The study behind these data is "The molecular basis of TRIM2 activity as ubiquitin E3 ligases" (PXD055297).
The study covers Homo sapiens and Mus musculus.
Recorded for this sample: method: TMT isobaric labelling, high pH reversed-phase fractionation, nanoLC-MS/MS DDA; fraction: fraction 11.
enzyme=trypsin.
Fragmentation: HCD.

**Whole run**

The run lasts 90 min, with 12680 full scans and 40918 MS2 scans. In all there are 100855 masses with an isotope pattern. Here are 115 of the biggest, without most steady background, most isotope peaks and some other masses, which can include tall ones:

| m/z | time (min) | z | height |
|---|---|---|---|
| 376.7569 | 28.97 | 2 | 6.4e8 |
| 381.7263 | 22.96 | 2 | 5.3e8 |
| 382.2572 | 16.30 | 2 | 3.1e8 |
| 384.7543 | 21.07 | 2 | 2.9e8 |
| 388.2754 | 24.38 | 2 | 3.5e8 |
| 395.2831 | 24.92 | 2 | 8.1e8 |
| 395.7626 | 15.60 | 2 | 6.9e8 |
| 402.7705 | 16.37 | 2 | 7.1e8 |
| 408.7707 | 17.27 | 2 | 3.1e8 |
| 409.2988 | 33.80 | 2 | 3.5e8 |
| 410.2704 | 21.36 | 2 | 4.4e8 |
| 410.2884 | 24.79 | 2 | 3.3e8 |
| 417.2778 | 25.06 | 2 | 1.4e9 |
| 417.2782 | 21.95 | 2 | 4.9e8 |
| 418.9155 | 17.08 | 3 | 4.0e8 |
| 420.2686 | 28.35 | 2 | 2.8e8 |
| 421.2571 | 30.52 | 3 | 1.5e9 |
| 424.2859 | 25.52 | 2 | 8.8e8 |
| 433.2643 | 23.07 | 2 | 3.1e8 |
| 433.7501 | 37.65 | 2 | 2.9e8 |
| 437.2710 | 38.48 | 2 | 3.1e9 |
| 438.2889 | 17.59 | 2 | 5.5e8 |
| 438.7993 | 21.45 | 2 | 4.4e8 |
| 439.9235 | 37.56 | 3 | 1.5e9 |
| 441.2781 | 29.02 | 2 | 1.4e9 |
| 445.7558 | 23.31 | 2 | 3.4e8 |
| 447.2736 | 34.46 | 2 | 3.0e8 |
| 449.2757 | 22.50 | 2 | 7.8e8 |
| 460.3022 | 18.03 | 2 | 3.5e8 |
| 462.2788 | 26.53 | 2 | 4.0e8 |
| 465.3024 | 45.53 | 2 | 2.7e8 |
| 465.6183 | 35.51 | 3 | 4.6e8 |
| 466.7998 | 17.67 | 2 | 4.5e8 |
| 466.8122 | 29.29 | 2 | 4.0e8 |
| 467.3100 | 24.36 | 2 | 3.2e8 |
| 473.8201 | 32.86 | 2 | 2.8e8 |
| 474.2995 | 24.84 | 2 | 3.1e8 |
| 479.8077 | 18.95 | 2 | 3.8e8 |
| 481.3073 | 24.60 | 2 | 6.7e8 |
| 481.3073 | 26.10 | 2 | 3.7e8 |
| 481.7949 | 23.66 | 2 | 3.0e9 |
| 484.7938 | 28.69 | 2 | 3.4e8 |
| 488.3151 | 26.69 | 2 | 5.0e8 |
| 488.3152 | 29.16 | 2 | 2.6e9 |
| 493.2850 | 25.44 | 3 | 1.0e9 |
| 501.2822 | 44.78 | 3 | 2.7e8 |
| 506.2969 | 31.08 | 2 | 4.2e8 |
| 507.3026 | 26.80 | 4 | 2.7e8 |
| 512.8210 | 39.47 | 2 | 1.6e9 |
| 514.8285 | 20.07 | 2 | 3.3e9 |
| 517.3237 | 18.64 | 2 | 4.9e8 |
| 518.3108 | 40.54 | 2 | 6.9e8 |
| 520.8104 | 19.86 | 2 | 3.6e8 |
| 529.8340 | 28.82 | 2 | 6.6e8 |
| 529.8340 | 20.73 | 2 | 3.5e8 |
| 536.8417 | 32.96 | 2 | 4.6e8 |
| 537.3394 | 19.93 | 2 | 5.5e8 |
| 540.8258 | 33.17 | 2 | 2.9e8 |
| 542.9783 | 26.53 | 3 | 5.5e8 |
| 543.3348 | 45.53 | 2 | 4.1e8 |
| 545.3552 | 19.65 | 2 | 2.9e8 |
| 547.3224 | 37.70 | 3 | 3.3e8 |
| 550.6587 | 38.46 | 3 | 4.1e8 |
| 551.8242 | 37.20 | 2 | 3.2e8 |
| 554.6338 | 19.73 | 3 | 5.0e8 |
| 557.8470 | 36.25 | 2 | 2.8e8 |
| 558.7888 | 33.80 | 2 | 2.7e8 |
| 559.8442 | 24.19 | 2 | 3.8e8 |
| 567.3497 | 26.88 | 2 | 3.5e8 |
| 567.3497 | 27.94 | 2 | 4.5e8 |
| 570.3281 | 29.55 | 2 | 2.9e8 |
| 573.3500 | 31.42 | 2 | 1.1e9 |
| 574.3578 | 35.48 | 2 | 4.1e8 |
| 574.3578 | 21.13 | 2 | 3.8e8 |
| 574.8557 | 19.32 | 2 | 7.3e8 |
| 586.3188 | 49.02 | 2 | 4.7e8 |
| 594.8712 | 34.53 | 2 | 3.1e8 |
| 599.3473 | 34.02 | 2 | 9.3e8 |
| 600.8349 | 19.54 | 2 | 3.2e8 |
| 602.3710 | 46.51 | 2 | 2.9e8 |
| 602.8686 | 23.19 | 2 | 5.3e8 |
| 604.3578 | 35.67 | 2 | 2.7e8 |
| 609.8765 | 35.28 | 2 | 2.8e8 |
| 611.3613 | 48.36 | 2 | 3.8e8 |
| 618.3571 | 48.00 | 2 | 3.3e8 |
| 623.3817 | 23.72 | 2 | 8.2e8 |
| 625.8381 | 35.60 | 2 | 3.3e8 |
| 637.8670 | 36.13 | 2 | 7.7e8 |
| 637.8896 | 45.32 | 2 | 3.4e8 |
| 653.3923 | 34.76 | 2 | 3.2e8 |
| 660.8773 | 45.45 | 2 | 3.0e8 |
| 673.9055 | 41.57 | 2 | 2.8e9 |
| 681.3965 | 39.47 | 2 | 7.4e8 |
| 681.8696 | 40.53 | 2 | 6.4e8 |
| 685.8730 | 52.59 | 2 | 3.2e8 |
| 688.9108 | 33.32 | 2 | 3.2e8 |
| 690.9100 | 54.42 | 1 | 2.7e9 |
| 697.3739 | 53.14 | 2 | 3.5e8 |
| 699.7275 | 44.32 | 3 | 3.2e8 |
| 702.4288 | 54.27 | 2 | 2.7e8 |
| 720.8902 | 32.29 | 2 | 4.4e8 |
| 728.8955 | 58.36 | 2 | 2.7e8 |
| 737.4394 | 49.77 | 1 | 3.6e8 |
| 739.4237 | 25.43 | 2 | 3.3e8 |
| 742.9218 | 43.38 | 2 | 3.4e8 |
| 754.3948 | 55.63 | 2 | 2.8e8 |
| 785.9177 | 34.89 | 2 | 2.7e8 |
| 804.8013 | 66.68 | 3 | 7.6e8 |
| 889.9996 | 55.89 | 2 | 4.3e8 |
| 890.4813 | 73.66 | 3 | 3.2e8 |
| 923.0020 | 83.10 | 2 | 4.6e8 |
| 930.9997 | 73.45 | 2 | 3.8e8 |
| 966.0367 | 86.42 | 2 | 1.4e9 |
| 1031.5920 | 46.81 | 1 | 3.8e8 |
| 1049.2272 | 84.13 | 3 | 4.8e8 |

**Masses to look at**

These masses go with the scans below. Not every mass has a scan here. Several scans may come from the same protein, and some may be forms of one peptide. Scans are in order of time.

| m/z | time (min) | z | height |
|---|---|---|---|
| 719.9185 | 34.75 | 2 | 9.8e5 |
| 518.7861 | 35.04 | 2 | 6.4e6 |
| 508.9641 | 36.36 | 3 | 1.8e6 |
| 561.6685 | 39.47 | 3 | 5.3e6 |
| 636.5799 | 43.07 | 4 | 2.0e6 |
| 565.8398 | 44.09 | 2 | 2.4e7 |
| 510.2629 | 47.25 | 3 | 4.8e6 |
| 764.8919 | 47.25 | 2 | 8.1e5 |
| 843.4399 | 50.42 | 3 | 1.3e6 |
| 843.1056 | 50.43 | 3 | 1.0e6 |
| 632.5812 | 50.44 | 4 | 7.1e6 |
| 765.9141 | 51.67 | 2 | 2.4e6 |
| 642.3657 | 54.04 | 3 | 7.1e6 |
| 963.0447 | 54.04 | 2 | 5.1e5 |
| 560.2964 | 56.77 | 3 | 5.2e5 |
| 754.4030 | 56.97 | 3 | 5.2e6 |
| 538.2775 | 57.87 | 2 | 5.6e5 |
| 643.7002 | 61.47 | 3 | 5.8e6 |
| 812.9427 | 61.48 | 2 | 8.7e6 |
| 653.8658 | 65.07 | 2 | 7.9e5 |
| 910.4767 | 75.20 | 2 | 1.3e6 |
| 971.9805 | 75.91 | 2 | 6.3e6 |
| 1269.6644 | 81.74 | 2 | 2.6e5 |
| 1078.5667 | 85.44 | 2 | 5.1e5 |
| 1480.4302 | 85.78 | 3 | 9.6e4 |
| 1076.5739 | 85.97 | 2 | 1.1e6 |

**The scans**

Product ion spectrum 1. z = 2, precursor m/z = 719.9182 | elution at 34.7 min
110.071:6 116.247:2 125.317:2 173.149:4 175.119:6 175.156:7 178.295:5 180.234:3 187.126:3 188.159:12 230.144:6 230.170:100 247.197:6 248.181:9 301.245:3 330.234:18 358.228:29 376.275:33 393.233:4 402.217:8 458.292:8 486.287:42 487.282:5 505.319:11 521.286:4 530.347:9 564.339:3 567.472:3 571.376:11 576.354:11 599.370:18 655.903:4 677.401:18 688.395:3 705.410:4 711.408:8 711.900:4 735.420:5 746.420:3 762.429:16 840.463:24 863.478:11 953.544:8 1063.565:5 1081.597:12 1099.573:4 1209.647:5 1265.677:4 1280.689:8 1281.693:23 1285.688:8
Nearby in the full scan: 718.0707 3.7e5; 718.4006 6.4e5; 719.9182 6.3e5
First choice: (tmt)-QQIYTAEK(tmt) - near certain
Protein: Desmoplakin (Dsp, E9Q557)
Labelled peaks: 376.275 = y1, 505.319 = y2, 576.354 = y3, 677.401 = y4, 840.463 = y5, 953.544 = y6, 1081.597 = y7, 358.228 = b1, 486.287 = b2, 599.370 = b3, 762.429 = b4, 863.478 = b5, 1063.565 = b7, 330.234 = a1, 458.292 = a2, 571.376 = a3, 711.408 = prec-NH3++, 230.170 = cleaved tag

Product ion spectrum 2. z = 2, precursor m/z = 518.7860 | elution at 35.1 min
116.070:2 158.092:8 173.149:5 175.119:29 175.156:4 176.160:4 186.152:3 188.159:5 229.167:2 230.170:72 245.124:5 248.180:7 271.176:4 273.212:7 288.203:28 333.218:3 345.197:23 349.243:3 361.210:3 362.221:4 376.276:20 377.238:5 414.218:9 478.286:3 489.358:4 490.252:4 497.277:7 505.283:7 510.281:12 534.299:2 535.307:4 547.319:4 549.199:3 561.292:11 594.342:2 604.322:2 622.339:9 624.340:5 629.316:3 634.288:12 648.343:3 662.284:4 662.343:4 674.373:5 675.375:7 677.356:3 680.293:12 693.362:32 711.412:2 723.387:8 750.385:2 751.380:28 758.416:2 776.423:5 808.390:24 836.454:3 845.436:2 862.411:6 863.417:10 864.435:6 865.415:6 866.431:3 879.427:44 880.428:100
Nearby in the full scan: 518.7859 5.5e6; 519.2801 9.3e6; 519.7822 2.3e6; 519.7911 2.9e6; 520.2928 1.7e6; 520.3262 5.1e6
First choice: (tmt)-MEALTSR - very likely
Protein: Prolyl 4-hydroxylase subunit alpha-2 (P4ha2, Q60716)
Labelled peaks: 175.119 = y1, 547.319 = y5, 361.210 = b1, 490.252 = b2, 561.292 = b3, 674.373 = b4, 158.092 = y1-NH3, 245.124 = y2-NH3, 333.218 = a1, 230.170 = cleaved tag

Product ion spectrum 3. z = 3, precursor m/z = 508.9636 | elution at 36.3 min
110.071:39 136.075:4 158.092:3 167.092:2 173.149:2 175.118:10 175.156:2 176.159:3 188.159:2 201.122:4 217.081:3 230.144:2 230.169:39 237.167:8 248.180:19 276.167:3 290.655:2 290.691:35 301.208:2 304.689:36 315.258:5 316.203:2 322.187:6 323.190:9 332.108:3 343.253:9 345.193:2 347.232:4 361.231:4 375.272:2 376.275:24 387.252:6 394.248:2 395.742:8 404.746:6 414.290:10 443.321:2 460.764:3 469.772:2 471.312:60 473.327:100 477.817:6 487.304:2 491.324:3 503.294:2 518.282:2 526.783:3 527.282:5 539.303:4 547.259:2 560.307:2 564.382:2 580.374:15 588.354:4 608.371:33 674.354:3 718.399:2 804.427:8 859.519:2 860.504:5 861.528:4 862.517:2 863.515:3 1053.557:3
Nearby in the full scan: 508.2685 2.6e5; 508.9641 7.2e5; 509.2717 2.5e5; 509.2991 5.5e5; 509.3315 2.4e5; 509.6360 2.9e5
First choice: (tmt)-LAGHLSEDPK(tmt) - near certain
Protein: Sulfhydryl oxidase 2 (Qsox2, Q3TMX7)
Labelled peaks: 376.275 = y1, 473.327 = y2, 237.167 = y2++, 588.354 = y3, 804.427 = y5, 343.253 = b1, 414.290 = b2, 471.312 = b3, 608.371 = b4, 304.689 = b4++, 361.231 = b5++, 404.746 = b6++, 526.783 = b8++, 395.742 = b6-H2O++, 315.258 = a1, 443.321 = a3, 580.374 = a4, 201.122 = int. LS, 217.081 = int. SE, 332.108 = int. SED, 110.071 = Imm-H, 230.169 = cleaved tag

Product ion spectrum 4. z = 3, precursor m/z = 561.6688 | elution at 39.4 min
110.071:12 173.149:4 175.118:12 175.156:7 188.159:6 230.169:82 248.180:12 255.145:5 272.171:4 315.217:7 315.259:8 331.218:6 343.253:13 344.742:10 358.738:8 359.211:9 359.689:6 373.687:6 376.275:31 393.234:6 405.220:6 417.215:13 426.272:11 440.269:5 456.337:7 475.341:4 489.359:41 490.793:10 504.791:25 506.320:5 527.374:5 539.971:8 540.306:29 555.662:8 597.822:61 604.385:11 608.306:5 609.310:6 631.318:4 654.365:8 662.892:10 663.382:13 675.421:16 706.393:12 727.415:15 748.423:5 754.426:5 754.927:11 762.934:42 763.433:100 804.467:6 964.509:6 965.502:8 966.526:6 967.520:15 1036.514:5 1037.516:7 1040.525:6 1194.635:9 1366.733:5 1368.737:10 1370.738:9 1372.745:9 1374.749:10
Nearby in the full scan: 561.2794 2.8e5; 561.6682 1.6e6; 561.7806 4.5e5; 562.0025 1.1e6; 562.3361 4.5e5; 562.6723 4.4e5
First choice: (tmt)-EK(tmt)YEADLK(tmt) - near certain
Protein: CCR4-NOT transcription complex subunit 3 (Cnot3, Q8K0V4)
Labelled peaks: 376.275 = y1, 489.359 = y2, 604.385 = y3, 675.421 = y4, 804.467 = y5, 967.520 = y6, 662.892 = y7++, 359.211 = b1, 358.738 = b2++, 440.269 = b3++, 504.791 = b4++, 540.306 = b5++, 1194.635 = b6, 597.822 = b6++, 654.365 = b7++, 331.218 = a1, 555.662 = prec-H2O+++, 230.169 = cleaved tag

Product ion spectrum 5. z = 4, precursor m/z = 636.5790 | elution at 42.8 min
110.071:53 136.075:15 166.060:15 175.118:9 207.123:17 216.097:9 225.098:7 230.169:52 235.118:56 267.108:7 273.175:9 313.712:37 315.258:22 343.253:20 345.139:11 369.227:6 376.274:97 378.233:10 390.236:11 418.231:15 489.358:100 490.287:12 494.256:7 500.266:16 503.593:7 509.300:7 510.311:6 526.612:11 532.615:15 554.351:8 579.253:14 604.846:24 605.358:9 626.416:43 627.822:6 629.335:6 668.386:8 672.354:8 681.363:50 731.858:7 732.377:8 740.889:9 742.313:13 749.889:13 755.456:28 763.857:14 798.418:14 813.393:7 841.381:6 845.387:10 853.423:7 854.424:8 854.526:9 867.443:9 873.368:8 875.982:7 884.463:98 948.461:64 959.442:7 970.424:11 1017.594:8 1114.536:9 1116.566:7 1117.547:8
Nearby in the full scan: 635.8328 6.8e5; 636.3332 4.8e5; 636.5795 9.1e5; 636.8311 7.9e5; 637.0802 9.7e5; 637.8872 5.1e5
First choice: (tmt)-IM(ox)QNTDPHSQEYVEHLK(tmt) - near certain
Protein: Eukaryotic translation initiation factor 3 subunit C (Eif3c, Q8R1B4) (or a close relative)
Labelled peaks: 376.274 = y1, 489.358 = y2, 626.416 = y3, 313.712 = y3++, 755.456 = y4, 378.233 = y4++, 854.526 = y5, 1017.594 = y6, 509.300 = y6++, 681.363 = y9++, 749.889 = y10++, 500.266 = y10+++, 798.418 = y11++, 532.615 = y11+++, 343.253 = b1, 490.287 = b2, 948.461 = b6, 763.857 = b11++, 845.387 = b12++, 959.442 = b14++, 369.227 = y4-H2O++, 629.335 = y8-NH3++, 672.354 = y9-H2O++, 740.889 = y10-H2O++, 554.351 = b3-CH4SO, 668.386 = b4-CH4SO, 884.463 = b6-CH4SO, 315.258 = a1, 207.123 = int. PH-CO, 216.097 = int. NT, 225.098 = int. HS, 235.118 = int. PH, 267.108 = int. EH, 345.139 = int. SQE, 579.253 = int. PHSQE, 742.313 = int. PHSQEY, 110.071 = Imm-H, 136.075 = Imm-Y, 230.169 = cleaved tag

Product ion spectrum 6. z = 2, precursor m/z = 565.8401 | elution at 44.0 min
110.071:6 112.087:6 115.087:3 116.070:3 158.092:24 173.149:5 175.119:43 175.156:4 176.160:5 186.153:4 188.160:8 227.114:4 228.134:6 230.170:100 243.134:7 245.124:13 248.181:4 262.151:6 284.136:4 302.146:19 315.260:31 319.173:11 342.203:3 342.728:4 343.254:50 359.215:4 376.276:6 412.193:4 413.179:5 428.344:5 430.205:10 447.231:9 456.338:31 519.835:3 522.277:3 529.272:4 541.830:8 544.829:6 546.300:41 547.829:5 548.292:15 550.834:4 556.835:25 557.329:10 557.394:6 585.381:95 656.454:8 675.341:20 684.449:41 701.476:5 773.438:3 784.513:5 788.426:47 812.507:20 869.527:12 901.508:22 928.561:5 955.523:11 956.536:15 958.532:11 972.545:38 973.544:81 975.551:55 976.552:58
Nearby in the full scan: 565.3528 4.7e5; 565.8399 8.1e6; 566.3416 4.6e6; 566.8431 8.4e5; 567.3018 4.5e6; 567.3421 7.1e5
First choice: (tmt)-LLEVQGSR - near certain
Protein: Serine/threonine-protein phosphatase PP1-alpha catalytic subunit (Ppp1ca, P62137)
Labelled peaks: 175.119 = y1, 262.151 = y2, 319.173 = y3, 447.231 = y4, 546.300 = y5, 675.341 = y6, 788.426 = y7, 343.254 = b1, 456.338 = b2, 585.381 = b3, 684.449 = b4, 812.507 = b5, 869.527 = b6, 158.092 = y1-NH3, 245.124 = y2-NH3, 302.146 = y3-NH3, 430.205 = y4-NH3, 529.272 = y5-NH3, 315.260 = a1, 428.344 = a2, 656.454 = a4, 784.513 = a5, 556.835 = prec-H2O++, 557.329 = prec-NH3++, 228.134 = int. VQ, 243.134 = int. LE, 342.203 = int. LEV, 112.087 = Imm-R-NH3, 230.170 = cleaved tag

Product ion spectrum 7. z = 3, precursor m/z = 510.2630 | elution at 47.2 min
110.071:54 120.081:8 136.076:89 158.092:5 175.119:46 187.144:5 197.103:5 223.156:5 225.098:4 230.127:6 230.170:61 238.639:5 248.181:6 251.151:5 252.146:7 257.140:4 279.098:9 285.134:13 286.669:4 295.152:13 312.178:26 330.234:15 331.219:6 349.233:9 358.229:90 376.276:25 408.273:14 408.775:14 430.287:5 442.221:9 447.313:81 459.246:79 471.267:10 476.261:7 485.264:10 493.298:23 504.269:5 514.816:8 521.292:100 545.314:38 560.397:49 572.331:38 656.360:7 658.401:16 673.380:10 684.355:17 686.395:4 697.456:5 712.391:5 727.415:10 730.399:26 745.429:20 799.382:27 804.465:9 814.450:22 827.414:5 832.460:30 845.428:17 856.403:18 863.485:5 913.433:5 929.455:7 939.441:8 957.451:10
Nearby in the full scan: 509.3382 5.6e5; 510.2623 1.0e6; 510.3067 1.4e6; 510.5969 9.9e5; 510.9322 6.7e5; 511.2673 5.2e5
First choice: (tmt)-QYYDGTIFHR - near certain
Protein: RING-type E3 ubiquitin-protein ligase PPIL2 (Ppil2, Q9D787)
Labelled peaks: 175.119 = y1, 312.178 = y2, 459.246 = y3, 230.127 = y3++, 572.331 = y4, 286.669 = y4++, 673.380 = y5, 730.399 = y6, 845.428 = y7, 358.229 = b1, 521.292 = b2, 684.355 = b3, 799.382 = b4, 856.403 = b5, 957.451 = b6, 158.092 = y1-NH3, 295.152 = y2-NH3, 442.221 = y3-NH3, 712.391 = y6-H2O, 827.414 = y7-H2O, 939.441 = b6-H2O, 330.234 = a1, 493.298 = a2, 656.360 = a3, 929.455 = a6, 257.140 = int. FH-CO, 279.098 = int. YD, 285.134 = int. FH, 110.071 = Imm-H, 120.081 = Imm-F, 136.076 = Imm-Y, 230.170 = cleaved tag
Probably mixed in: (tmt)-TVDLSSHLAK(tmt) [z=3] - 376.276 = y1, 430.287 = b2, 447.313 = y2, 545.314 = b3, 560.397 = y3, 658.401 = b4, 697.456 = y4, 745.429 = b5, 832.460 = b6

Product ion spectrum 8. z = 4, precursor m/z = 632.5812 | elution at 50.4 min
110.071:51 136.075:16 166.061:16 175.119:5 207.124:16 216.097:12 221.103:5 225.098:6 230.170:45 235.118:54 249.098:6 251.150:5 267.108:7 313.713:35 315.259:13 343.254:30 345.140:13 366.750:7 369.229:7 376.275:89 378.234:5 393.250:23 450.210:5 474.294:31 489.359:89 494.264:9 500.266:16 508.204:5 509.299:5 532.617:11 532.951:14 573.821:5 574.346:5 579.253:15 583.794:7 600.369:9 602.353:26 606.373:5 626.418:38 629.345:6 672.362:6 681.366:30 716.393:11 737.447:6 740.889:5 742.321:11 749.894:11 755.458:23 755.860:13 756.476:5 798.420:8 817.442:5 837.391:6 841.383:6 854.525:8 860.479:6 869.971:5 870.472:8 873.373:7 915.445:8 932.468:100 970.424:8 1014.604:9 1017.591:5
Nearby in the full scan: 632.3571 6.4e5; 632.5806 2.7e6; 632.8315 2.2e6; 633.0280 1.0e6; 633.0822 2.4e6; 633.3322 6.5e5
Relative to scan 5, this peptide measures about 15.99 Da lighter. The peaks in common include that scan's y5, y6, y6++, y9++, y10++, y10+++, y11++ and y11+++. Shifted by that mass, divided by the ion's charge: scan 5's b2 to 474.294, b6 to 932.468, b11++ to 755.860, b12++ to 837.391.
First choice: (tmt)-IMQNTDPHSQEYVEHLK(tmt) - near certain
Protein: Eukaryotic translation initiation factor 3 subunit C (Eif3c, Q8R1B4) (or a close relative)
Labelled peaks: 376.275 = y1, 489.359 = y2, 626.418 = y3, 313.713 = y3++, 755.458 = y4, 378.234 = y4++, 854.525 = y5, 1017.591 = y6, 509.299 = y6++, 573.821 = y7++, 681.366 = y9++, 749.894 = y10++, 500.266 = y10+++, 798.420 = y11++, 532.617 = y11+++, 343.254 = b1, 474.294 = b2, 602.353 = b3, 716.393 = b4, 817.442 = b5, 932.468 = b6, 583.794 = b8++, 755.860 = b11++, 837.391 = b12++, 737.447 = y4-H2O, 369.229 = y4-H2O++, 672.362 = y9-H2O++, 740.889 = y10-H2O++, 915.445 = b6-NH3, 315.259 = a1, 207.124 = int. PH-CO, 216.097 = int. NT, 225.098 = int. HS, 235.118 = int. PH, 249.098 = int. EH-H2O, 251.150 = int. HL, 267.108 = int. EH, 345.140 = int. SQE, 450.210 = int. PHSQ, 508.204 = int. SQEY, 579.253 = int. PHSQE, 110.071 = Imm-H, 136.075 = Imm-Y, 230.170 = cleaved tag, 532.951 = y11+++ isotope

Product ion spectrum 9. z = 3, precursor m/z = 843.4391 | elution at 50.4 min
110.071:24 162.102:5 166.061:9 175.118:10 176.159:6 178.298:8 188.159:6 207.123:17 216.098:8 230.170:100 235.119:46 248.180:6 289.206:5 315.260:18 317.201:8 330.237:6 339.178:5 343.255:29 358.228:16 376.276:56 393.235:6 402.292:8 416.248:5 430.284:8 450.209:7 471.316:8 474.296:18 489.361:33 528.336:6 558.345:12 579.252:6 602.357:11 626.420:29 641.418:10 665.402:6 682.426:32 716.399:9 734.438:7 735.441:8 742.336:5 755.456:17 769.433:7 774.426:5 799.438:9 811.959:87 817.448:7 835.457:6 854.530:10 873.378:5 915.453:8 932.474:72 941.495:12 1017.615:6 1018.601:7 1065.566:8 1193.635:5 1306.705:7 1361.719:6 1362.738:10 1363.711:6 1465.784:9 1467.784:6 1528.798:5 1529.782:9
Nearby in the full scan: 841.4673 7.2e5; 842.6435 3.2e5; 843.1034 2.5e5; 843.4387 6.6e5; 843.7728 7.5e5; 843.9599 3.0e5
First choice: (tmt)-IMQNTDPHSQEYVEHLK(tmt) as its M+1 isotope - near certain
Protein: Eukaryotic translation initiation factor 3 subunit C (Eif3c, Q8R1B4) (or a close relative)
Labelled peaks: 376.276 = y1, 489.361 = y2, 626.420 = y3, 755.456 = y4, 854.530 = y5, 1361.719 = y9, 343.255 = b1, 474.296 = b2, 602.357 = b3, 716.399 = b4, 817.448 = b5, 932.474 = b6, 799.438 = b5-H2O, 915.453 = b6-NH3, 315.260 = a1, 450.209 = int. PHSQ, 579.252 = int. PHSQE, 110.071 = Imm-H, 230.170 = cleaved tag

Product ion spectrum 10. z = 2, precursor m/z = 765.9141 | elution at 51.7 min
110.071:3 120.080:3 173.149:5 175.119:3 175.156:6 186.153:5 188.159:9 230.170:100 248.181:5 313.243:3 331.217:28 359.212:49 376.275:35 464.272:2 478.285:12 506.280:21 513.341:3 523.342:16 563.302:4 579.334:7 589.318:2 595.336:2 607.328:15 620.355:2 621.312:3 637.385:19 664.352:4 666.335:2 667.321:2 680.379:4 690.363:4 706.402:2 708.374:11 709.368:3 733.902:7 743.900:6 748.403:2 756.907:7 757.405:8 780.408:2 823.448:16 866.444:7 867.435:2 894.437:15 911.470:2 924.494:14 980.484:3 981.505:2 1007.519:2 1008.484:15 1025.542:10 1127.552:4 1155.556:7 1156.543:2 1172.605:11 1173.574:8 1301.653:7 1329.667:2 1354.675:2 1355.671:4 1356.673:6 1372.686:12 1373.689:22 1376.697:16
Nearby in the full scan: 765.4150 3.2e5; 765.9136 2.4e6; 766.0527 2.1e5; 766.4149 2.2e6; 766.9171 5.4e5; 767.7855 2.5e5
First choice: (tmt)-EFTTGENFK(tmt) - near certain
Protein: Sulfhydryl oxidase 2 (Qsox2, Q3TMX7)
Labelled peaks: 376.275 = y1, 523.342 = y2, 637.385 = y3, 823.448 = y5, 924.494 = y6, 1025.542 = y7, 1172.605 = y8, 359.212 = b1, 506.280 = b2, 607.328 = b3, 708.374 = b4, 894.437 = b6, 1008.484 = b7, 1155.556 = b8, 620.355 = y3-NH3, 589.318 = b3-H2O, 690.363 = b4-H2O, 331.217 = a1, 478.285 = a2, 579.334 = a3, 680.379 = a4, 866.444 = a6, 980.484 = a7, 1127.552 = a8, 756.907 = prec-H2O++, 757.405 = prec-NH3++, 120.080 = Imm-F, 230.170 = cleaved tag

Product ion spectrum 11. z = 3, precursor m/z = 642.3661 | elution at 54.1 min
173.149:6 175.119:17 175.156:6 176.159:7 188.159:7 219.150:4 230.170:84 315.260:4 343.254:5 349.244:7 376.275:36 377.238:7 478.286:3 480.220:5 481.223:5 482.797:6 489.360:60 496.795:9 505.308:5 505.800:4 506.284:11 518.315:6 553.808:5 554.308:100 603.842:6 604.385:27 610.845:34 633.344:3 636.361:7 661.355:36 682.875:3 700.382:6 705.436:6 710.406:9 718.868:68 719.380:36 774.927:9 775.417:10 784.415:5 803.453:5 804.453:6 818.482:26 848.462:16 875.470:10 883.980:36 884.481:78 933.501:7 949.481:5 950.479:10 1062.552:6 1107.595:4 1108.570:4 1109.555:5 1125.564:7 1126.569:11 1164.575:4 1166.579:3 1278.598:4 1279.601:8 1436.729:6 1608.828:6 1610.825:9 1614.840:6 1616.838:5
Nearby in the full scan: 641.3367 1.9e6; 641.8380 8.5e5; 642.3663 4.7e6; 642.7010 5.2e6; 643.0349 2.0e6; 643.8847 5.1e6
First choice: (tmt)-FEK(tmt)EDVDDIK(tmt) - near certain
Protein: Synaptosomal-associated protein 47 (Snap47, Q8R570)
Labelled peaks: 376.275 = y1, 489.360 = y2, 604.385 = y3, 818.482 = y5, 933.501 = y6, 1062.552 = y7, 710.406 = y8++, 774.927 = y9++, 377.238 = b1, 506.284 = b2, 496.795 = b4++, 554.308 = b5++, 603.842 = b6++, 661.355 = b7++, 1436.729 = b8, 718.868 = b8++, 775.417 = b9++, 349.244 = a1, 478.286 = a2, 636.361 = prec-H2O+++, 230.170 = cleaved tag

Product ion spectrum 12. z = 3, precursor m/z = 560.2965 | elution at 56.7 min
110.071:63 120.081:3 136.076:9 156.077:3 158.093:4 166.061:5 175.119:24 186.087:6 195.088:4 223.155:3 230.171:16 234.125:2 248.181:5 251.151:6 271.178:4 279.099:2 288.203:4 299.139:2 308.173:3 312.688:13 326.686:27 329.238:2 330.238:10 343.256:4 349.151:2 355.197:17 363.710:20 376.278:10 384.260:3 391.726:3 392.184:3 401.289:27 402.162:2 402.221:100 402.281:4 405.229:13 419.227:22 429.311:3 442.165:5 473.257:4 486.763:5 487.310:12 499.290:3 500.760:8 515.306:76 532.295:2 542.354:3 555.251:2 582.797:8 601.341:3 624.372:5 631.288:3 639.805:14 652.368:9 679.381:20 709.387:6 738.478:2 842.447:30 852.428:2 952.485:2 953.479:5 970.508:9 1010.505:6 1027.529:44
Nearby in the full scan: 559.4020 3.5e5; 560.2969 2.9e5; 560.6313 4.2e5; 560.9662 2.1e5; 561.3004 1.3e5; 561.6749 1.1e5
First choice: (tmt)-GDIHGQYYDLLR - near certain
Protein: Serine/threonine-protein phosphatase PP1-alpha catalytic subunit (Ppp1ca, P62137) (or a close relative)
Labelled peaks: 175.119 = y1, 288.203 = y2, 401.289 = y3, 679.381 = y5, 842.447 = y6, 970.508 = y7, 1027.529 = y8, 582.797 = y9++, 402.221 = b2, 515.306 = b3, 652.368 = b4, 326.686 = b4++, 709.387 = b5, 355.197 = b5++, 419.227 = b6++, 500.760 = b7++, 639.805 = b9++, 158.093 = y1-NH3, 271.178 = y2-NH3, 384.260 = y3-NH3, 499.290 = y4-NH3, 953.479 = y7-NH3, 1010.505 = y8-NH3, 631.288 = b9-NH3++, 487.310 = a3, 624.372 = a4, 186.087 = int. GQ, 195.088 = int. HG, 223.155 = int. IH-CO, 251.151 = int. IH, 279.099 = int. YD, 308.173 = int. IHG, 349.151 = int. GQY, 392.184 = int. YDL, 442.165 = int. YYD, 555.251 = int. YYDL, 110.071 = Imm-H, 136.076 = Imm-Y, 230.171 = cleaved tag

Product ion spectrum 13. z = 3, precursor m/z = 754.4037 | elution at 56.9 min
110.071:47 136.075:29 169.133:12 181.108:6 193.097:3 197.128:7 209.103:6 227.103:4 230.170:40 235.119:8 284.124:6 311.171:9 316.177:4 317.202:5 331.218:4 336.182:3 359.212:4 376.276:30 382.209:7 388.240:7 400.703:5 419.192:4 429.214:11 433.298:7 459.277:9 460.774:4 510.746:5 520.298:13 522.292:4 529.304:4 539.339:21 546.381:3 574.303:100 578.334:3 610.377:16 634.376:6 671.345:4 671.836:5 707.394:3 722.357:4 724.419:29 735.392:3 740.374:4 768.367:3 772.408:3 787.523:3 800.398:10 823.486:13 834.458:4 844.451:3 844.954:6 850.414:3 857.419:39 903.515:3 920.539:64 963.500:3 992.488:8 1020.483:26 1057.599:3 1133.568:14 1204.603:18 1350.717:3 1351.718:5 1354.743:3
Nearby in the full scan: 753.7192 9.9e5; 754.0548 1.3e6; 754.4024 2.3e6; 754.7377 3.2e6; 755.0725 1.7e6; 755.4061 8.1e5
First choice: (tmt)-SAADPEGYLAHPVNAYK(tmt) - near certain
Protein: Prolyl 4-hydroxylase subunit alpha-2 (P4ha2, Q60716)
Labelled peaks: 376.276 = y1, 539.339 = y2, 610.377 = y3, 724.419 = y4, 823.486 = y5, 920.539 = y6, 460.774 = y6++, 1057.599 = y7, 529.304 = y7++, 844.451 = y13++, 317.202 = b1, 388.240 = b2, 459.277 = b3, 574.303 = b4, 800.398 = b6, 857.419 = b7, 1020.483 = b8, 1133.568 = b9, 1204.603 = b10, 707.394 = y4-NH3, 903.515 = y6-NH3, 772.408 = a6, 992.488 = a8, 169.133 = int. PV-CO, 181.108 = int. AH-CO, 197.128 = int. PV, 209.103 = int. AH, 227.103 = int. PE, 235.119 = int. HP, 284.124 = int. ADP, 311.171 = int. PVN, 382.209 = int. PVNA, 110.071 = Imm-H, 136.075 = Imm-Y, 230.170 = cleaved tag

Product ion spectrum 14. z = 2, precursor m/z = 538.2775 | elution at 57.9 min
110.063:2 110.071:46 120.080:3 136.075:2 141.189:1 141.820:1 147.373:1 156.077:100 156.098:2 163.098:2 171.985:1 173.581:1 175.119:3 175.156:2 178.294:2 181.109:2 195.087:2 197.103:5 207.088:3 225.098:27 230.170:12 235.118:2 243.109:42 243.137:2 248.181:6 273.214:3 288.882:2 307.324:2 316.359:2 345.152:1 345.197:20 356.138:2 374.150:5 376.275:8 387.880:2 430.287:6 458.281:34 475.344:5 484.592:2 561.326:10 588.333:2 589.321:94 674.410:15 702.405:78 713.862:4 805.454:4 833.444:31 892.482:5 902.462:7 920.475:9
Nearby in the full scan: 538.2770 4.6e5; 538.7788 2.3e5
First choice: (tmt)-DLMLMSH - near certain
Protein: Eukaryotic translation initiation factor 3 subunit C (Eif3c, Q8R1B4) (or a close relative)
Labelled peaks: 156.077 = y1, 243.109 = y2, 374.150 = y3, 345.197 = b1, 458.281 = b2, 589.321 = b3, 702.405 = b4, 833.444 = b5, 920.475 = b6, 225.098 = y2-H2O, 356.138 = y3-H2O, 902.462 = b6-H2O, 430.287 = a2, 561.326 = a3, 674.410 = a4, 805.454 = a5, 892.482 = a6, 110.071 = Imm-H, 230.170 = cleaved tag

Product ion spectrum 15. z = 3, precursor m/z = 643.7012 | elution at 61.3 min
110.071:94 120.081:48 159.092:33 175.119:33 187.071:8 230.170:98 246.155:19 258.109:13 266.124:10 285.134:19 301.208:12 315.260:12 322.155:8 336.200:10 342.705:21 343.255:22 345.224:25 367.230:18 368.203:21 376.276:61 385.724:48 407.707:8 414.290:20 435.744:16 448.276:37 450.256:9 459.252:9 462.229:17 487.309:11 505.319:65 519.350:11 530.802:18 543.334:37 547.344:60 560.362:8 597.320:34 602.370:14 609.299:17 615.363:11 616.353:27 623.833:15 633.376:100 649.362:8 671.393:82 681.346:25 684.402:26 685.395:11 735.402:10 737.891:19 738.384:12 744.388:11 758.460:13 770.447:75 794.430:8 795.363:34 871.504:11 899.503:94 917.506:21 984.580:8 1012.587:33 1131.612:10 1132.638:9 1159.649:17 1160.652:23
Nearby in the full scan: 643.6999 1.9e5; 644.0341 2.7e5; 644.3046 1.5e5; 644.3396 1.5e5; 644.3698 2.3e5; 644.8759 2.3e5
First choice: (tmt)-IAEQVEIFHQEK(tmt) - near certain
Protein: Catenin alpha-2 (Ctnna2, Q61301)
Labelled peaks: 376.276 = y1, 505.319 = y2, 633.376 = y3, 385.724 = y4++, 917.506 = y5, 459.252 = y5++, 343.255 = b1, 414.290 = b2, 543.334 = b3, 671.393 = b4, 899.503 = b6, 1012.587 = b7, 1159.649 = b8, 487.309 = y2-H2O, 615.363 = y3-H2O, 616.353 = y3-NH3, 450.256 = y5-H2O++, 315.260 = a1, 871.504 = a6, 258.109 = int. EQ, 266.124 = int. HQ, 285.134 = int. FH, 110.071 = Imm-H, 120.081 = Imm-F, 230.170 = cleaved tag, 1160.652 = b8 isotope

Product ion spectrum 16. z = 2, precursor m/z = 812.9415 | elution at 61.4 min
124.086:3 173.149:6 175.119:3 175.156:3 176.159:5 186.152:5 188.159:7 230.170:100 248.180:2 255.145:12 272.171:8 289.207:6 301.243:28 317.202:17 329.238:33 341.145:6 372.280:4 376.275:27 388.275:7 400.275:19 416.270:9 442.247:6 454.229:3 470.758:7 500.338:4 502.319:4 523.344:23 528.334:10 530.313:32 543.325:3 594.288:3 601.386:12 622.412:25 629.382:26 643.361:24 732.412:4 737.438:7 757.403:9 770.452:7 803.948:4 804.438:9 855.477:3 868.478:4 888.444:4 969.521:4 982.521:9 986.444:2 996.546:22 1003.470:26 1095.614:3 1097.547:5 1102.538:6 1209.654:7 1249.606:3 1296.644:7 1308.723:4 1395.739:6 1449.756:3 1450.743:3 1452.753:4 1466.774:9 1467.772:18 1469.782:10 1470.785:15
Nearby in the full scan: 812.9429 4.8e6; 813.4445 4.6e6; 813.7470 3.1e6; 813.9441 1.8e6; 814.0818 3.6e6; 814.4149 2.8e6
First choice: (tmt)-VAQDNMDVFK(tmt) - near certain
Protein: Catenin alpha-2 (Ctnna2, Q61301)
Labelled peaks: 376.275 = y1, 523.344 = y2, 622.412 = y3, 737.438 = y4, 868.478 = y5, 982.521 = y6, 1097.547 = y7, 1296.644 = y9, 329.238 = b1, 400.275 = b2, 528.334 = b3, 643.361 = b4, 757.403 = b5, 888.444 = b6, 1003.470 = b7, 1102.538 = b8, 1249.606 = b9, 986.444 = b7-NH3, 301.243 = a1, 372.280 = a2, 500.338 = a3, 230.170 = cleaved tag

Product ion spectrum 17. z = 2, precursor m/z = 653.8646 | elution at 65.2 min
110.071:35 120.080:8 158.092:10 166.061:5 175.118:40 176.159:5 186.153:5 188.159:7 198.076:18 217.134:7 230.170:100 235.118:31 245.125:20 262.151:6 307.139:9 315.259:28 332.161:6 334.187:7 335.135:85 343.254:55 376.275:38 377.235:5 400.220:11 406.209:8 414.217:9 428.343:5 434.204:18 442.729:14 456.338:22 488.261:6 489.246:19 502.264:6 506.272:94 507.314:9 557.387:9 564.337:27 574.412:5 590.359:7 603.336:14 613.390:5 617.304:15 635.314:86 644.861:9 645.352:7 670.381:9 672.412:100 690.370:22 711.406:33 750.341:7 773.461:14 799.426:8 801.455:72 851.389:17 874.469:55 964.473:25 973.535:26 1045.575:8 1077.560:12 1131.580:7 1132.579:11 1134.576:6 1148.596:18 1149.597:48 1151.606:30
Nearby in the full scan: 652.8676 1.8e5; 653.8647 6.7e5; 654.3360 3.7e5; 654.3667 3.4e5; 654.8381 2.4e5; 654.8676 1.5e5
First choice: (tmt)-LLTDEPFSR - near certain
Protein: RING-type E3 ubiquitin-protein ligase PPIL2 (Ppil2, Q9D787)
Labelled peaks: 175.118 = y1, 262.151 = y2, 506.272 = y4, 635.314 = y5, 750.341 = y6, 851.389 = y7, 964.473 = y8, 343.254 = b1, 456.338 = b2, 557.387 = b3, 672.412 = b4, 801.455 = b5, 1045.575 = b7, 158.092 = y1-NH3, 245.125 = y2-NH3, 488.261 = y4-H2O, 489.246 = y4-NH3, 617.304 = y5-H2O, 315.259 = a1, 428.343 = a2, 773.461 = a5, 644.861 = prec-H2O++, 645.352 = prec-NH3++, 332.161 = int. PFS, 120.080 = Imm-F, 230.170 = cleaved tag

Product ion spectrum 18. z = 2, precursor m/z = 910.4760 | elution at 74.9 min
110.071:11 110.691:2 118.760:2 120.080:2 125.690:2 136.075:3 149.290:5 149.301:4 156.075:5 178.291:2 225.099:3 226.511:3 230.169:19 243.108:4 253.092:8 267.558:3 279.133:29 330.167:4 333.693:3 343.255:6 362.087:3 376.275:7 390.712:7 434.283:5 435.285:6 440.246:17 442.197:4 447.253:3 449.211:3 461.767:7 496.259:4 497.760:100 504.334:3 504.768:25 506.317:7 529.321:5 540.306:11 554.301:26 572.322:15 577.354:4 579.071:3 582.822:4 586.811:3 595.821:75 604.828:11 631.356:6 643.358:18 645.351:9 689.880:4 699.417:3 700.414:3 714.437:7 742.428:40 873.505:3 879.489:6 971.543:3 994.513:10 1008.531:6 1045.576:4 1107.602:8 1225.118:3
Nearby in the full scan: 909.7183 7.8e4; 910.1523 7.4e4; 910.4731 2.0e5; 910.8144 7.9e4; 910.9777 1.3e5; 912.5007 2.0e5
First choice: (tmt)-NLDAVHDITVAYPY - near certain
Protein: Lysocardiolipin acyltransferase 1 (Lclat1, Q3UN02)
Labelled peaks: 279.133 = y2, 442.197 = y3, 572.322 = b3, 643.358 = b4, 742.428 = b5, 879.489 = b6, 994.513 = b7, 497.760 = b7++, 1107.602 = b8, 554.301 = b8++, 604.828 = b9++, 689.880 = b11++, 595.821 = b9-H2O++, 645.351 = b10-H2O++, 714.437 = a5, 225.099 = int. HD-CO, 253.092 = int. HD, 330.167 = int. DIT, 110.071 = Imm-H, 136.075 = Imm-Y, 230.169 = cleaved tag

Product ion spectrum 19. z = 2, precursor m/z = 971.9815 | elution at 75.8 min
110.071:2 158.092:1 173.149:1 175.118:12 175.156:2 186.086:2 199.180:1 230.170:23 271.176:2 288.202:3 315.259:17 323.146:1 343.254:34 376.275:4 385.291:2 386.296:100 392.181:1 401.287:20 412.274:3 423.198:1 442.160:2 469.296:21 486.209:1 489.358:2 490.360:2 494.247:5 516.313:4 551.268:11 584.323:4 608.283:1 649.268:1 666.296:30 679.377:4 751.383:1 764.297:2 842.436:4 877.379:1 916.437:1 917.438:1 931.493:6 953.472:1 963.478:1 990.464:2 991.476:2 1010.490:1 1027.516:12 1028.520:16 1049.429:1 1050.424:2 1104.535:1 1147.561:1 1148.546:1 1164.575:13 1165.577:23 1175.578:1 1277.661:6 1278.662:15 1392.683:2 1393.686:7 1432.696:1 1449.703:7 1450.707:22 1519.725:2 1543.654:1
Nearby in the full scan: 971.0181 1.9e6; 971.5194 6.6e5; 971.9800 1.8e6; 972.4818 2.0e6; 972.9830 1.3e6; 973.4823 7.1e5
Relative to scan 12, the neutral mass is about 264.08 Da heavier. Shared peaks include that scan's y1, y2, y3, y5, y6 and y8. Moved by the same mass: scan 12's b2 to 666.296 (b4 here), b4 to 916.437 (b6 here).
First choice: (tmt)-IC(triox)GDIHGQYYDLLR - very likely
Protein: Serine/threonine-protein phosphatase PP1-alpha catalytic subunit (Ppp1ca, P62137) (or a close relative)
Labelled peaks: 175.118 = y1, 288.202 = y2, 401.287 = y3, 516.313 = y4, 679.377 = y5, 842.436 = y6, 1027.516 = y8, 1164.575 = y9, 1277.661 = y10, 1392.683 = y11, 1449.703 = y12, 343.254 = b1, 494.247 = b2, 551.268 = b3, 666.296 = b4, 916.437 = b6, 158.092 = y1-NH3, 271.176 = y2-NH3, 953.472 = y7-NH3, 1010.490 = y8-NH3, 315.259 = a1, 186.086 = int. GQ, 323.146 = int. HGQ, 392.181 = int. YDL, 423.198 = int. GDIH, 442.160 = int. YYD, 486.209 = int. HGQY, 110.071 = Imm-H, 230.170 = cleaved tag, 917.438 = b6 isotope

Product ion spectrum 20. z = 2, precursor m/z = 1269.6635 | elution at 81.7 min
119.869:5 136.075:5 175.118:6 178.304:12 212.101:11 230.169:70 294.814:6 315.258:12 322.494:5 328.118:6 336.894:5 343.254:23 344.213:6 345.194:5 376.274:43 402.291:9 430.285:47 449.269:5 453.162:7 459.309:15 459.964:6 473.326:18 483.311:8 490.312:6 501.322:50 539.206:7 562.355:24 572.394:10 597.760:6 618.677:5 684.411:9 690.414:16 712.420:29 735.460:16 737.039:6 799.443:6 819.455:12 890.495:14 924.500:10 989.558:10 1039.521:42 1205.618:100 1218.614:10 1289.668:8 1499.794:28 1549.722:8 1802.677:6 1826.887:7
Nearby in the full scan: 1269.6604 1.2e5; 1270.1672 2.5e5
First choice: (tmt)-LSAPNPDDPLANDVAEQWK(tmt) - near certain
Protein: Ubiquitin-conjugating enzyme E2 N (Ube2n, P61089)
Labelled peaks: 376.274 = y1, 562.355 = y2, 690.414 = y3, 819.455 = y4, 890.495 = y5, 989.558 = y6, 1218.614 = y8, 1289.668 = y9, 1499.794 = y11, 1826.887 = y14, 343.254 = b1, 430.285 = b2, 501.322 = b3, 712.420 = b5, 924.500 = b7, 1039.521 = b8, 483.311 = b3-H2O, 315.258 = a1, 402.291 = a2, 473.326 = a3, 212.101 = int. PN, 539.206 = int. PNPDD, 230.169 = cleaved tag

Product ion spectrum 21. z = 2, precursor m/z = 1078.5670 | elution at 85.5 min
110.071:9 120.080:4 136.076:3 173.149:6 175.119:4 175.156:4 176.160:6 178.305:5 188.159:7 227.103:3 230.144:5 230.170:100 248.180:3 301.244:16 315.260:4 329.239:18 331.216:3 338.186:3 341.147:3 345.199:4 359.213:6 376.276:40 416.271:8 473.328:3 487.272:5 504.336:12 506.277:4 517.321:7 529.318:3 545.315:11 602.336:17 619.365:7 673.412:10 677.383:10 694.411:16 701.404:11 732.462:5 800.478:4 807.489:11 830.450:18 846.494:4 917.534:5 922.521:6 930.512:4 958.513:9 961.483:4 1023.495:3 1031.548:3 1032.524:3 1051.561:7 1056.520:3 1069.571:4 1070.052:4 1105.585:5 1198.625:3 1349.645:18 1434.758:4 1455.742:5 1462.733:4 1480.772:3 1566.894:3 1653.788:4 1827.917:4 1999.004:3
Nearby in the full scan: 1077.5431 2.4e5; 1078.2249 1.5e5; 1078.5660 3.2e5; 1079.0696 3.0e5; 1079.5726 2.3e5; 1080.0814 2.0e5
First choice: (tmt)-VSEGVEQFEDIW(kyn)QK(tmt) - very likely
Protein: CCR4-NOT transcription complex subunit 3 (Cnot3, Q8K0V4)
Labelled peaks: 376.276 = y1, 504.336 = y2, 694.411 = y3, 807.489 = y4, 922.521 = y5, 1051.561 = y6, 1198.625 = y7, 1455.742 = y9, 1827.917 = y13, 329.239 = b1, 416.271 = b2, 545.315 = b3, 602.336 = b4, 701.404 = b5, 830.450 = b6, 958.513 = b7, 1105.585 = b8, 1349.645 = b10, 1462.733 = b11, 677.383 = y3-NH3, 301.244 = a1, 517.321 = a3, 673.412 = a5, 930.512 = a7, 1069.571 = prec-H2O++, 1070.052 = prec-NH3++, 120.080 = Imm-F, 230.170 = cleaved tag

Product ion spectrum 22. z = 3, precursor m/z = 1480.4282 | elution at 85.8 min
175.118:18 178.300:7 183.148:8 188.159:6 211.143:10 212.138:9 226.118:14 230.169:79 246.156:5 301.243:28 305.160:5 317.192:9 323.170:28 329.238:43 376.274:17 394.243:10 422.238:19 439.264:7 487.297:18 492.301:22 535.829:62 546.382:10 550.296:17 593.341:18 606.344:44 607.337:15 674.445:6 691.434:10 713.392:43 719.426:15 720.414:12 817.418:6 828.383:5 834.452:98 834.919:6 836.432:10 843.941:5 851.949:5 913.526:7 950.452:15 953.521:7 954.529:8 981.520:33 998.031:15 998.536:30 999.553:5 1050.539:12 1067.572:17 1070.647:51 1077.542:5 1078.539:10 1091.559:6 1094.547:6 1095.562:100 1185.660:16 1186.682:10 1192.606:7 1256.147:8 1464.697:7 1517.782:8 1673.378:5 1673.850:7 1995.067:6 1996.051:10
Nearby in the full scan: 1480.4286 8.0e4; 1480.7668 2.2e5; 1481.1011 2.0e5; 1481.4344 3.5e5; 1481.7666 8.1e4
First choice: (tmt)-VYNLDFNPPQVQGIDDITGEPLVQQEDDK(tmt)PEAVAAR - very likely
Protein: Adenylate kinase 4, mitochondrial (Ak4, Q9WUR9)
Labelled peaks: 175.118 = y1, 246.156 = y2, 317.192 = y3, 487.297 = y5, 713.392 = y7, 1070.647 = y8, 535.829 = y8++, 593.341 = y9++, 1995.067 = y16, 998.031 = y16++, 329.238 = b1, 492.301 = b2, 606.344 = b3, 719.426 = b4, 834.452 = b5, 981.520 = b6, 1095.562 = b7, 1192.606 = b8, 834.919 = y13-NH3++, 817.418 = b5-NH3, 1077.542 = b7-H2O, 1078.539 = b7-NH3, 301.243 = a1, 691.434 = a4, 953.521 = a6, 1067.572 = a7, 183.148 = int. PL-CO, 211.143 = int. PL, 226.118 = int. PQ, 323.170 = int. PPQ, 422.238 = int. PPQV, 550.296 = int. PPQVQ, 230.169 = cleaved tag, 998.536 = y16++ isotope

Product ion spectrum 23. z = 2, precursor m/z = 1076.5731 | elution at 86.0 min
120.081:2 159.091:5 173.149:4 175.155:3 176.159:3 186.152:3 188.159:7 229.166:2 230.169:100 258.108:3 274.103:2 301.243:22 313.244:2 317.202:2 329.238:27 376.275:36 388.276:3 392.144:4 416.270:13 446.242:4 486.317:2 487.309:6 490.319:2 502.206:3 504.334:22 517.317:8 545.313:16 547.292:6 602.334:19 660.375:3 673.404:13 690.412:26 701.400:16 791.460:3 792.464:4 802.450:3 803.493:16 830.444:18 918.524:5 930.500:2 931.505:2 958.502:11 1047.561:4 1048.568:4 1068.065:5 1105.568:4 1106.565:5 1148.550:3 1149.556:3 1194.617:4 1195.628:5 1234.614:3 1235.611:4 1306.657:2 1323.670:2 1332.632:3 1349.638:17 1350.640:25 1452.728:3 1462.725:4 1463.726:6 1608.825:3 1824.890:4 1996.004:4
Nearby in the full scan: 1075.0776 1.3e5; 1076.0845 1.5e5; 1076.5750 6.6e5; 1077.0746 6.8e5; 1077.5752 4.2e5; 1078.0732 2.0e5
Relative to scan 21, this peptide measures about 3.99 Da lighter. Recurring here: scan 21's b5, b6, b7, b8, b10, b11, y1 and y2. Shifted by that mass: scan 21's y3 to 690.412, y4 to 803.493, y5 to 918.524, y6 to 1047.561.
First choice: (tmt)-VSEGVEQFEDIWQK(tmt) - near certain
Protein: CCR4-NOT transcription complex subunit 3 (Cnot3, Q8K0V4)
Labelled peaks: 376.275 = y1, 504.334 = y2, 690.412 = y3, 803.493 = y4, 918.524 = y5, 1047.561 = y6, 329.238 = b1, 416.270 = b2, 545.313 = b3, 602.334 = b4, 701.400 = b5, 830.444 = b6, 958.502 = b7, 1105.568 = b8, 1234.614 = b9, 1349.638 = b10, 1462.725 = b11, 487.309 = y2-NH3, 301.243 = a1, 388.276 = a2, 517.317 = a3, 673.404 = a5, 802.450 = a6, 258.108 = int. EQ, 274.103 = int. SEG, 392.144 = int. FED, 120.081 = Imm-F, 159.091 = Imm-W, 230.169 = cleaved tag, 1048.568 = y6 isotope, 1106.565 = b8 isotope, 1235.611 = b9 isotope, 1350.640 = b10 isotope, 1463.726 = b11 isotope

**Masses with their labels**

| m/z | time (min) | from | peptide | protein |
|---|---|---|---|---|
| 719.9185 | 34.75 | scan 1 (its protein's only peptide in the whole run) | (tmt)-QQIYTAEK(tmt) | Dsp (rests on one peptide) |
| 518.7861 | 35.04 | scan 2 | (tmt)-MEALTSR | P4ha2 |
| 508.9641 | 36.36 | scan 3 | (tmt)-LAGHLSEDPK(tmt) | Qsox2 |
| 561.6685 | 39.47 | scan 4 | (tmt)-EK(tmt)YEADLK(tmt) | Cnot3 |
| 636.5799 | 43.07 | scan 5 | (tmt)-IM(ox)QNTDPHSQEYVEHLK(tmt) | Eif3c (or a close relative) |
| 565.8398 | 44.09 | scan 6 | (tmt)-LLEVQGSR | Ppp1ca |
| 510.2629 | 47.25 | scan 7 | (tmt)-QYYDGTIFHR | Ppil2 |
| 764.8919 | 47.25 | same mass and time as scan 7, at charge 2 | (tmt)-QYYDGTIFHR | Ppil2 |
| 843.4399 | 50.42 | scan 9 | (tmt)-IMQNTDPHSQEYVEHLK(tmt) as its M+1 isotope | Eif3c (or a close relative) |
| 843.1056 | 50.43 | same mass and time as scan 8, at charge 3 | (tmt)-IMQNTDPHSQEYVEHLK(tmt) | Eif3c (or a close relative) |
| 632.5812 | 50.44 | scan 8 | (tmt)-IMQNTDPHSQEYVEHLK(tmt) | Eif3c (or a close relative) |
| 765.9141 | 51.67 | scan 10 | (tmt)-EFTTGENFK(tmt) | Qsox2 |
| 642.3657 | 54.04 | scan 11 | (tmt)-FEK(tmt)EDVDDIK(tmt) | Snap47 |
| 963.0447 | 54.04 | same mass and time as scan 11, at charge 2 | (tmt)-FEK(tmt)EDVDDIK(tmt) | Snap47 |
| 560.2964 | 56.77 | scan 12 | (tmt)-GDIHGQYYDLLR | Ppp1ca (or a close relative) |
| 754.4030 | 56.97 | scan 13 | (tmt)-SAADPEGYLAHPVNAYK(tmt) | P4ha2 |
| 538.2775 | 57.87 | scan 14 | (tmt)-DLMLMSH | Eif3c (or a close relative) |
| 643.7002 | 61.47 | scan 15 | (tmt)-IAEQVEIFHQEK(tmt) | Ctnna2 |
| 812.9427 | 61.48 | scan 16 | (tmt)-VAQDNMDVFK(tmt) | Ctnna2 |
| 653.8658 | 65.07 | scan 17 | (tmt)-LLTDEPFSR | Ppil2 |
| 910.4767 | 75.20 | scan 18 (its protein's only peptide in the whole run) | (tmt)-NLDAVHDITVAYPY | Lclat1 (rests on one peptide) |
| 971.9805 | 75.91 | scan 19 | (tmt)-IC(triox)GDIHGQYYDLLR | Ppp1ca (or a close relative) |
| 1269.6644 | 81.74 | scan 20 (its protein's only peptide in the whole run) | (tmt)-LSAPNPDDPLANDVAEQWK(tmt) | Ube2n (rests on one peptide) |
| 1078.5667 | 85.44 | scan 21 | (tmt)-VSEGVEQFEDIW(kyn)QK(tmt) | Cnot3 |
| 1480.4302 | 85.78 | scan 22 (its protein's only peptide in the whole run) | (tmt)-VYNLDFNPPQVQGIDDITGEPLVQQEDDK(tmt)PEAVAAR | Ak4 (rests on one peptide) |
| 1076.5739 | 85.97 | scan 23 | (tmt)-VSEGVEQFEDIWQK(tmt) | Cnot3 |

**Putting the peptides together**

- Scans 2 and 13: 2 peptides of Prolyl 4-hydroxylase subunit alpha-2 (P4ha2, Q60716). These scans cover residues 67-90 of its 537 residues.
- Scans 3 and 10: 2 peptides of Sulfhydryl oxidase 2 (Qsox2, Q3TMX7). These scans cover residues 145-153 and 509-518 of its 692 residues.
- Scans 4, 21 and 23: 2 peptides of CCR4-NOT transcription complex subunit 3 (Cnot3, Q8K0V4). These scans cover residues 18-31 and 42-49 of its 751 residues.
- Scans 5, 8, 9 and 14: 2 peptides of Eukaryotic translation initiation factor 3 subunit C (Eif3c, Q8R1B4). These scans cover residues 456-472 and 585-591 of its 911 residues. Each could also come from a close relative.
- Scans 6, 12 and 19: 3 peptides of Serine/threonine-protein phosphatase PP1-alpha catalytic subunit (Ppp1ca, P62137). These scans cover residues 16-23 and 61-74 of its 330 residues. 2 of the peptides could also come from a close relative.
- Scans 7 and 17: 2 peptides of RING-type E3 ubiquitin-protein ligase PPIL2 (Ppil2, Q9D787). These scans cover residues 144-152 and 314-323 of its 521 residues.
- Scans 15 and 16: 2 peptides of Catenin alpha-2 (Ctnna2, Q61301). These scans cover residues 477-486 and 683-694 of its 953 residues.